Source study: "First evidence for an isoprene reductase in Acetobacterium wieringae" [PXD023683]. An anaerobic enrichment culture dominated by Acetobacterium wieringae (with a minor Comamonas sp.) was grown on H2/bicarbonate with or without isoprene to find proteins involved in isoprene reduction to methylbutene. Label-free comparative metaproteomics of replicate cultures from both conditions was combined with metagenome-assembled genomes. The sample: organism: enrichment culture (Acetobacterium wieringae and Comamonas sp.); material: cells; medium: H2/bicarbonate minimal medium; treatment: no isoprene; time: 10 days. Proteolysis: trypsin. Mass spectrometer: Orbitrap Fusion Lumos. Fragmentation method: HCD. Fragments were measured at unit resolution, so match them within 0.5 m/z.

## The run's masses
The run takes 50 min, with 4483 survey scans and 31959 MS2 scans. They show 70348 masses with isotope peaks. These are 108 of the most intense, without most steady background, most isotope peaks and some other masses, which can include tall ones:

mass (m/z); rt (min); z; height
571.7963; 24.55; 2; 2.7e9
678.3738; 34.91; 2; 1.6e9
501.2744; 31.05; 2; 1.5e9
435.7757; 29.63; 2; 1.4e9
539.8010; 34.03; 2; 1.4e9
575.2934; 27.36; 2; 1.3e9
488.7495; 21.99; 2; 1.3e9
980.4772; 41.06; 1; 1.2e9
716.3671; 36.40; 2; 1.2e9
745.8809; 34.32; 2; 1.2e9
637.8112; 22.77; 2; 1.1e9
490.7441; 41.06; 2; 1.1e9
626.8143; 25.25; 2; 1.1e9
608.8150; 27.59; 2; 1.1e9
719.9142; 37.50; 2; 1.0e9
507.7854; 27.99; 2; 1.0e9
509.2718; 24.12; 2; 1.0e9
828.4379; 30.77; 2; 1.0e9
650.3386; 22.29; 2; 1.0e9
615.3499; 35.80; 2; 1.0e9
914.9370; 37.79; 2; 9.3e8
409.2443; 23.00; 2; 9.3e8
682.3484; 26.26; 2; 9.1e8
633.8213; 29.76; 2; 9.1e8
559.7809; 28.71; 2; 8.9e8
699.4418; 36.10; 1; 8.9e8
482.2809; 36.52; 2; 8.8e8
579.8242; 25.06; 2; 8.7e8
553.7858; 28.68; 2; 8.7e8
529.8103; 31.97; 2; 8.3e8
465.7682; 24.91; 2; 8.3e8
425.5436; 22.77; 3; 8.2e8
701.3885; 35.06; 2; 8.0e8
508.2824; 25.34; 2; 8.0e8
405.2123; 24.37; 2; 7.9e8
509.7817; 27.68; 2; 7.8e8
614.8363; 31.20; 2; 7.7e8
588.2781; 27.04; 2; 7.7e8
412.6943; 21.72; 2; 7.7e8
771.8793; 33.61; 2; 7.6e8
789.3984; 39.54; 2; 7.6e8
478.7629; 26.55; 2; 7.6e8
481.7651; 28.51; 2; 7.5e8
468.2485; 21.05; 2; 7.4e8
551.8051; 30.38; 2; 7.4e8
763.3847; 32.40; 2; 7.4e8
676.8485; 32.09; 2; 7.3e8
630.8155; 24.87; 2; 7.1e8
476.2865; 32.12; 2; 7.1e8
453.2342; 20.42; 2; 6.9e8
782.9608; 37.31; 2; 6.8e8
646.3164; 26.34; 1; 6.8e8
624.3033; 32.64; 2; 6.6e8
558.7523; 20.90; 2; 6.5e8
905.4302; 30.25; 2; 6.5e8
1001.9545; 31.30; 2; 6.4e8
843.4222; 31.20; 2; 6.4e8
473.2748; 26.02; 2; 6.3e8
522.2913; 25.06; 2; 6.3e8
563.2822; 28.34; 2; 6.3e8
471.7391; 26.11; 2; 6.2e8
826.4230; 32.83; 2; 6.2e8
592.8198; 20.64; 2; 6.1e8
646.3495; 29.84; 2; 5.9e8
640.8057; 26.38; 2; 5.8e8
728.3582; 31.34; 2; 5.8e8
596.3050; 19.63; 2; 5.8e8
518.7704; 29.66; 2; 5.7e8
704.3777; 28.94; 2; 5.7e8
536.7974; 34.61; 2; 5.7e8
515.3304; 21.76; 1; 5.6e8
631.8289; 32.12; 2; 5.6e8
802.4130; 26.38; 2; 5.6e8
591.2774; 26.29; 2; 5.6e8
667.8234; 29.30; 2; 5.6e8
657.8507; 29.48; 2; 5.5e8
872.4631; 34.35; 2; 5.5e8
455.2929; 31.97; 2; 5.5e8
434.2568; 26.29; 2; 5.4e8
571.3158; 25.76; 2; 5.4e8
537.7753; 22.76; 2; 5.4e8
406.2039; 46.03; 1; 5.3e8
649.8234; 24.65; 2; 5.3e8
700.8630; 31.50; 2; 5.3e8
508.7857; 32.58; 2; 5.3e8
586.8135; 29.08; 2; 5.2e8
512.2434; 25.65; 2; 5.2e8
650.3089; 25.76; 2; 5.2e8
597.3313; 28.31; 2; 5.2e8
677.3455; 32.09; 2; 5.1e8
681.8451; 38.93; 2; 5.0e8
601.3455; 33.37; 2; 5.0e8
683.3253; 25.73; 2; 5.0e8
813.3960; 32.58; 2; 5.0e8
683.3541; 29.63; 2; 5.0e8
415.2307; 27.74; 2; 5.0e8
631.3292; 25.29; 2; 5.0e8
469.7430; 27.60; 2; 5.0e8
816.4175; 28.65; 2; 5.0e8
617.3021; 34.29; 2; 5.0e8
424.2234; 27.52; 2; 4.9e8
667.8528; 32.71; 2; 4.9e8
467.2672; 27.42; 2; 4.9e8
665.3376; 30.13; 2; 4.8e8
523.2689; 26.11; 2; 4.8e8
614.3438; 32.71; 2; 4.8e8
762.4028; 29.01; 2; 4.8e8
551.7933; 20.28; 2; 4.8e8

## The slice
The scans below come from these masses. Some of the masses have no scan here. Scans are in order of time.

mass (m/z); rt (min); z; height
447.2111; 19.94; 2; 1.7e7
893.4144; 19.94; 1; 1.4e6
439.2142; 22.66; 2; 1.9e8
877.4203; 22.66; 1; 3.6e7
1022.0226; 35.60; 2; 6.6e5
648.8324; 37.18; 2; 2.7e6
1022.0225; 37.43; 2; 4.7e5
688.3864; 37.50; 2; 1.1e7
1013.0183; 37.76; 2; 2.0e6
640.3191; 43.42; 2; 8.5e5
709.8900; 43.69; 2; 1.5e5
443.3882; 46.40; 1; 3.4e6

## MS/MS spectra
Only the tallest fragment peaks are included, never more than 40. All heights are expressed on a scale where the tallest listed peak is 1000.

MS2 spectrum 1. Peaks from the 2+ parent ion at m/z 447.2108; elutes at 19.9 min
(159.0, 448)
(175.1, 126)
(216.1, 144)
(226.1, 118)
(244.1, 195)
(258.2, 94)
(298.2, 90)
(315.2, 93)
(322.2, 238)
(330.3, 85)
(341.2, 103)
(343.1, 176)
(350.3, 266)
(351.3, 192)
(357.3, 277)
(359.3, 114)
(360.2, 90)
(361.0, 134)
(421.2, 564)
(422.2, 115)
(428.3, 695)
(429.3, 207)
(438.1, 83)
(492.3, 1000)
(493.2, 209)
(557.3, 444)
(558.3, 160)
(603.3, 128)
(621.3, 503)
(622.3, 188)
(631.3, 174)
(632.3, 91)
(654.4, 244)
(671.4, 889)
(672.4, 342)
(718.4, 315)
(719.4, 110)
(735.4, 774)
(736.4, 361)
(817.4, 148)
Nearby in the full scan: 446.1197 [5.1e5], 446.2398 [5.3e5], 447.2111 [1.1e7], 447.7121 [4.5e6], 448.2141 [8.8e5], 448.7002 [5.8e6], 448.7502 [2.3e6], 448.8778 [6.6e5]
Ions assigned:
* 159.0 = b2+
* 175.1 = y1+
* 322.2 = y2+
* 421.2 = y3+
* 422.2 = y3+ 13C
* 438.1 = precursor-H2O++
* 492.3 = y4+
* 493.2 = y4+ 13C
* 603.3 = y5-H2O+
* 621.3 = y5+
* 622.3 = y5+ 13C
* 718.4 = y6-NH3+
* 735.4 = y6+
* 736.4 = y6+ 13C
Peptide call: SANEAVM(ox)R
Confidence: 99%

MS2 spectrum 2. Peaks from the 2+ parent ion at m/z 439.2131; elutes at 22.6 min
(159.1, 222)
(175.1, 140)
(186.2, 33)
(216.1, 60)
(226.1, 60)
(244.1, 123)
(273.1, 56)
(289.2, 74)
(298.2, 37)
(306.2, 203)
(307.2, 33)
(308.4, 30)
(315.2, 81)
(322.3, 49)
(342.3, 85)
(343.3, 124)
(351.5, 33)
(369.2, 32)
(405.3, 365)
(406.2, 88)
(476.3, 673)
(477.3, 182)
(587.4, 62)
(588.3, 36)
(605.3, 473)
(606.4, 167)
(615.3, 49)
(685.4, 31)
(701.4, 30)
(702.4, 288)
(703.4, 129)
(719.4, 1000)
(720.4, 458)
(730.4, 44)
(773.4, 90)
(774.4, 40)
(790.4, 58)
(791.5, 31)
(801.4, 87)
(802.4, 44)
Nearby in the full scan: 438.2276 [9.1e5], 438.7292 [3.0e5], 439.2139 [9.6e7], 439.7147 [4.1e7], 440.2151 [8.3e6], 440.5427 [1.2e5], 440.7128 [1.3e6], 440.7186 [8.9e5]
Relative to scan 1, the neutral mass is about 16.00 Da lighter. Shared peaks include scan 1's b2+ and y1+. Moved by the same mass: scan 1's y2+ to 306.2, y3+ to 405.3, y4+ to 476.3, y5+ to 605.3, y6+ to 719.4.
Ions assigned:
* 159.1 = b2+
* 175.1 = y1+
* 273.1 = b3+
* 289.2 = y2-NH3+
* 306.2 = y2+
* 405.3 = y3+
* 406.2 = y3+ 13C
* 476.3 = y4+
* 477.3 = y4+ 13C
* 587.4 = y5-H2O+
* 605.3 = y5+
* 606.4 = y5+ 13C
* 685.4 = b7-H2O+
* 701.4 = y6-H2O+
* 702.4 = y6-NH3+
* 703.4 = b7+
* 719.4 = y6+
* 720.4 = y6+ 13C
* 773.4 = y7-NH3+
* 774.4 = y7-NH3+ 13C
* 790.4 = y7+
* 791.5 = y7+ 13C
Peptide call: SANEAVMR
Confidence: 99%

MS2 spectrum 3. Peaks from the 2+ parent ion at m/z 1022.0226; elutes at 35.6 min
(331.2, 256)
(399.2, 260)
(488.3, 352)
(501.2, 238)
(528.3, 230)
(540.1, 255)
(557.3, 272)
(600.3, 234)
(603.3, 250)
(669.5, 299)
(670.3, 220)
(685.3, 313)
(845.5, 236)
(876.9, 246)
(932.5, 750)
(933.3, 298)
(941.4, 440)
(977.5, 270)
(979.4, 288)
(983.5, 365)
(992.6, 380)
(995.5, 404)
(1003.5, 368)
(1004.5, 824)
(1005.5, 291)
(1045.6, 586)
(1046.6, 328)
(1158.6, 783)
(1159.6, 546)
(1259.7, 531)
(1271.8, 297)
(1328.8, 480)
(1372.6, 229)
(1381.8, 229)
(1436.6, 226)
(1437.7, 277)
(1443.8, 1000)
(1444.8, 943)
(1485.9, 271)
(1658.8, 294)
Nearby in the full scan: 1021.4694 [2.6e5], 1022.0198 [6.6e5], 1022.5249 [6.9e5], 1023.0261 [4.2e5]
Ions assigned:
* 488.3 = y4+
* 501.2 = b5+
* 600.3 = b6+
* 603.3 = y5+
* 845.5 = y8+
* 932.5 = y9+
* 933.3 = y9+ 13C
* 1045.6 = y10+
* 1046.6 = y10+ 13C
* 1158.6 = y11+
* 1159.6 = y11+ 13C
* 1271.8 = y12+
* 1328.8 = y13+
* 1443.8 = y14+
* 1444.8 = y14+ 13C
Peptide call: GITNDVN(deam)GIILSGNADEIAR
Confidence: 98%

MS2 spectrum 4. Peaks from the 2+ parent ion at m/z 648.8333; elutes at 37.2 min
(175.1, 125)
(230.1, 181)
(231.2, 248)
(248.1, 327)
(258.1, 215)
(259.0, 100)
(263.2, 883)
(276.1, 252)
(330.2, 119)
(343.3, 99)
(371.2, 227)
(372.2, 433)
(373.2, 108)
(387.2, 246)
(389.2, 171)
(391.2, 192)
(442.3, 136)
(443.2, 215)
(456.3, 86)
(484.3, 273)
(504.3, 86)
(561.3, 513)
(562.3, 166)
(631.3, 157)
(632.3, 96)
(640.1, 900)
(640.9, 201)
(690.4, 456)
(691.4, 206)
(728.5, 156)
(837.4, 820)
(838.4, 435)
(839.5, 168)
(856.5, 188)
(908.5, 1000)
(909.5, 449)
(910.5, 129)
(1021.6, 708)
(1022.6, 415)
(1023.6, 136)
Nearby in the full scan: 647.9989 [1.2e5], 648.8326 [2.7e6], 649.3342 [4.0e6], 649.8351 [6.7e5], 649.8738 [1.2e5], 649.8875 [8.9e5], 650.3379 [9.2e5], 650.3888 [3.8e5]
Ions assigned:
* 175.1 = y1+
* 248.1 = a2+
* 258.1 = b2-H2O+
* 276.1 = b2+
* 371.2 = b3-H2O+
* 372.2 = b3-NH3+
* 389.2 = b3+
* 391.2 = y3+
* 442.3 = b4-H2O+
* 443.2 = b4-NH3+
* 504.3 = y4+
* 561.3 = y5+
* 562.3 = y5+ 13C
* 640.1 = precursor-H2O++
* 690.4 = y6+
* 691.4 = y6+ 13C
* 837.4 = y7+
* 838.4 = y7+ 13C
* 908.5 = y8+
* 909.5 = y8+ 13C
* 1021.6 = y9+
* 1022.6 = y9+ 13C
Peptide call: QFLAFEGLSER
Confidence: 99%

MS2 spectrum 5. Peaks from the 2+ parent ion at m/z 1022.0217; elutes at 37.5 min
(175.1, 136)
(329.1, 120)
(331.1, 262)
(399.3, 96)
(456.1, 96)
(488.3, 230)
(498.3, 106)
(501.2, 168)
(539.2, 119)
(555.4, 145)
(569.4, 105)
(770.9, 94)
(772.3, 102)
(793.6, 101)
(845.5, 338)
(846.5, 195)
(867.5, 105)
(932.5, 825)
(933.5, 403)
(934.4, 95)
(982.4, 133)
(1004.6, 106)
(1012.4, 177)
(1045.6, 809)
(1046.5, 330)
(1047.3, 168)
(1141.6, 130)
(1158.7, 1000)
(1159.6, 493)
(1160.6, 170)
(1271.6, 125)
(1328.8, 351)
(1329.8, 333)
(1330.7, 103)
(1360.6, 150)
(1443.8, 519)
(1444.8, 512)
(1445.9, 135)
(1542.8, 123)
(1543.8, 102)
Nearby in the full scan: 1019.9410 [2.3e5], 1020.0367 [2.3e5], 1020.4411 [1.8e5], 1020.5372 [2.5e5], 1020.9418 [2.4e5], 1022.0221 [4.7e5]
The same precursor as scan 3, but 2 min later. The peaks in common include that scan's y4+, y8+, y9+, y10+, y11+, y12+, y13+ and y14+.
Ions assigned:
* 175.1 = y1+
* 488.3 = y4+
* 501.2 = b5+
* 772.3 = b8+
* 845.5 = y8+
* 846.5 = y8+ 13C
* 867.5 = b9-H2O+
* 932.5 = y9+
* 933.5 = y9+ 13C
* 1045.6 = y10+
* 1046.5 = y10+ 13C
* 1141.6 = y11-NH3+
* 1158.7 = y11+
* 1159.6 = y11+ 13C
* 1271.6 = y12+
* 1328.8 = y13+
* 1329.8 = y13+ 13C
* 1443.8 = y14+
* 1444.8 = y14+ 13C
* 1542.8 = y15+
* 1543.8 = y15+ 13C
Peptide call: GITNDVN(deam)GIILSGNADEIAR
Confidence: 98%

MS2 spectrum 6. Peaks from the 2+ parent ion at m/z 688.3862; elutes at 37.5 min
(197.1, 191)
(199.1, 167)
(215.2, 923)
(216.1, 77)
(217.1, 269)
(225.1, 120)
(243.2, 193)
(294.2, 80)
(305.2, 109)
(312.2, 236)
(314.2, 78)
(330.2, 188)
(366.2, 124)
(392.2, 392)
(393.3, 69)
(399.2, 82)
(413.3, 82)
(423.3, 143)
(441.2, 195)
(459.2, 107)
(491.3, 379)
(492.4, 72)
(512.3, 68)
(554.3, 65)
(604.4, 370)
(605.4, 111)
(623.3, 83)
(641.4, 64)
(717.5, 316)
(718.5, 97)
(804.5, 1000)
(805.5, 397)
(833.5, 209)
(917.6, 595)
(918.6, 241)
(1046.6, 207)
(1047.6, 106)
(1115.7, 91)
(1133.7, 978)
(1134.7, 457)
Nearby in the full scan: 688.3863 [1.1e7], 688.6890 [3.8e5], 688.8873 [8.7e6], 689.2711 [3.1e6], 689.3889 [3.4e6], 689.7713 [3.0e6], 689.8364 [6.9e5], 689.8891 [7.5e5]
Ions assigned:
* 215.2 = a2+
* 225.1 = b2-H2O+
* 243.2 = b2+
* 305.2 = y3+
* 312.2 = b3-H2O+
* 330.2 = b3+
* 392.2 = y4+
* 393.3 = y4+ 13C
* 441.2 = b4-H2O+
* 459.2 = b4+
* 491.3 = y5+
* 492.4 = y5+ 13C
* 554.3 = b5-H2O+
* 604.4 = y6+
* 605.4 = y6+ 13C
* 641.4 = b6-H2O+
* 717.5 = y7+
* 718.5 = y7+ 13C
* 804.5 = y8+
* 805.5 = y8+ 13C
* 917.6 = y9+
* 918.6 = y9+ 13C
* 1046.6 = y10+
* 1047.6 = y10+ 13C
* 1115.7 = y11-H2O+
* 1133.7 = y11+
* 1134.7 = y11+ 13C
Peptide call: EISELSLIVSGTK
Confidence: 99%

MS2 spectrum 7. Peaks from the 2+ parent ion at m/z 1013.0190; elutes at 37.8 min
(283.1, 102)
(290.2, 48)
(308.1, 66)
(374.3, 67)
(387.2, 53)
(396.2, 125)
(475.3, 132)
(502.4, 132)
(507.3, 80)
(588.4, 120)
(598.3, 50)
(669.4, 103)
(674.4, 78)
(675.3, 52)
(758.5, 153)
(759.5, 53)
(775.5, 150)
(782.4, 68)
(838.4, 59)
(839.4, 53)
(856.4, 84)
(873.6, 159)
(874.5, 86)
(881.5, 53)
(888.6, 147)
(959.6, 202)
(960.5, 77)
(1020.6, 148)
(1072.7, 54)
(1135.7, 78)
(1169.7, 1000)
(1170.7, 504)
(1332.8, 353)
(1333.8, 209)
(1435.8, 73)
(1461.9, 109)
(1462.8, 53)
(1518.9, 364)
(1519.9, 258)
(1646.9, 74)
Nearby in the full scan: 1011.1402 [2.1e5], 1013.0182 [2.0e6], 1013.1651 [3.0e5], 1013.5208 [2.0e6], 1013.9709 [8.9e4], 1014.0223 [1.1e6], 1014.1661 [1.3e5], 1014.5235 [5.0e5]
Ions assigned:
* 290.2 = b3-H2O+
* 308.1 = b3+
* 502.4 = y4+
* 507.3 = b5+
* 674.4 = y6+
* 758.5 = y7-NH3+
* 759.5 = y7-NH3+ 13C
* 775.5 = y7+
* 838.4 = b8-H2O+
* 856.4 = b8+
* 888.6 = y8+
* 959.6 = y9+
* 960.5 = y9+ 13C
* 1072.7 = y10+
* 1169.7 = y11+
* 1170.7 = y11+ 13C
* 1332.8 = y12+
* 1333.8 = y12+ 13C
* 1461.9 = y13+
* 1462.8 = y13+ 13C
* 1518.9 = y14+
* 1519.9 = y14+ 13C
* 1646.9 = y15+
Peptide call: YGSAQGEYPIALTGDTLIR
Confidence: 99%

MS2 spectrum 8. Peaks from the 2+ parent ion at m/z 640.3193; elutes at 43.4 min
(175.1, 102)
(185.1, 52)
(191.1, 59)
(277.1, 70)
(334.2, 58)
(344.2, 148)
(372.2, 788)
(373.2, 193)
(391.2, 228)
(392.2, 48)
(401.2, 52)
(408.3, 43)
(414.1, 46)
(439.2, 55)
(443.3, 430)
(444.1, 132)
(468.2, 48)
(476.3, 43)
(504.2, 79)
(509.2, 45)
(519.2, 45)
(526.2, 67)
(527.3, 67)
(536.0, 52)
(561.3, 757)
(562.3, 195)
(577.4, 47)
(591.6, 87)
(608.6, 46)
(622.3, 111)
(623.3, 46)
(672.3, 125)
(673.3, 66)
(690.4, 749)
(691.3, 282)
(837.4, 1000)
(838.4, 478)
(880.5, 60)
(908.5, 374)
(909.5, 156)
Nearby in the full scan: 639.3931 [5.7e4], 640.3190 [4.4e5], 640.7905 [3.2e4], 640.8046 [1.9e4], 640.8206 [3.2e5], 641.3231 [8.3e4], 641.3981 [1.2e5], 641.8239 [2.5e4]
Relative to scan 4, this peptide measures about 17.03 Da lighter. The peaks in common include scan 4's y1+, y3+, y4+, y5+, y6+, y7+ and y8+. Moved by the same mass: scan 4's b3+ to 372.2.
Ions assigned:
* 175.1 = y1+
* 344.2 = a3+
* 372.2 = b3+
* 391.2 = y3+
* 392.2 = y3+ 13C
* 443.3 = b4+
* 444.1 = b4+ 13C
* 504.2 = y4+
* 561.3 = y5+
* 562.3 = y5+ 13C
* 672.3 = y6-H2O+
* 690.4 = y6+
* 691.3 = y6+ 13C
* 837.4 = y7+
* 838.4 = y7+ 13C
* 908.5 = y8+
* 909.5 = y8+ 13C
Peptide call: (pyro)-QFLAFEGLSER
Confidence: 99%

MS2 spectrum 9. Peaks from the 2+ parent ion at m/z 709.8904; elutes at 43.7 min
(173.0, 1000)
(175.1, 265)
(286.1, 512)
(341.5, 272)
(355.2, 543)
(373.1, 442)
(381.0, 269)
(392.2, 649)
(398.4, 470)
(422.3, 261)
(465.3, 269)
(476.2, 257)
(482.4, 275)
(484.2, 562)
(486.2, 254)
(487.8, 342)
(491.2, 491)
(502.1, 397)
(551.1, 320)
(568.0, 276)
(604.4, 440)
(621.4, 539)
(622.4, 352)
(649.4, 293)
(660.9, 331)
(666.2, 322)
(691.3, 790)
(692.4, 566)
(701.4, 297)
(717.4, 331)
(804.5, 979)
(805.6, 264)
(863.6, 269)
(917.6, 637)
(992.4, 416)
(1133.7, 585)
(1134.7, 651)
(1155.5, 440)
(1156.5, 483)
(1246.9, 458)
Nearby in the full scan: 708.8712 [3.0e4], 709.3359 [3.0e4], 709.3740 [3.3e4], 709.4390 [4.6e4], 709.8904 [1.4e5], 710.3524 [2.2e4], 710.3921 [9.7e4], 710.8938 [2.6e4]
Relative to scan 6, the neutral mass is about 43.01 Da heavier. Recurring here: that scan's y4+, y5+, y6+, y7+, y8+, y9+ and y11+. Shifted by that mass: that scan's b2+ to 286.1, b3+ to 373.1, b4+ to 502.1.
Ions assigned:
* 173.0 = b1+
* 286.1 = b2+
* 355.2 = b3-H2O+
* 373.1 = b3+
* 392.2 = y4+
* 484.2 = b4-H2O+
* 491.2 = y5+
* 502.1 = b4+
* 604.4 = y6+
* 717.4 = y7+
* 804.5 = y8+
* 805.6 = y8+ 13C
* 917.6 = y9+
* 1133.7 = y11+
Peptide call: (carb)-EISELSLIVSGTK
Confidence: 90%

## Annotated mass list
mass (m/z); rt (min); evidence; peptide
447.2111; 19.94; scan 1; SANEAVM(ox)R
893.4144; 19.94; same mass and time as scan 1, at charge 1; SANEAVM(ox)R
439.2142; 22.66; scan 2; SANEAVMR
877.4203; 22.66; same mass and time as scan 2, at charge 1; SANEAVMR
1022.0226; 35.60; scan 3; GITNDVN(deam)GIILSGNADEIAR
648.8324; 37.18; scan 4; QFLAFEGLSER
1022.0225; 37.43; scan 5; GITNDVN(deam)GIILSGNADEIAR
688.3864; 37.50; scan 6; EISELSLIVSGTK
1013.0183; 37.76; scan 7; YGSAQGEYPIALTGDTLIR
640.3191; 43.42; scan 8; (pyro)-QFLAFEGLSER
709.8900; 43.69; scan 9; (carb)-EISELSLIVSGTK
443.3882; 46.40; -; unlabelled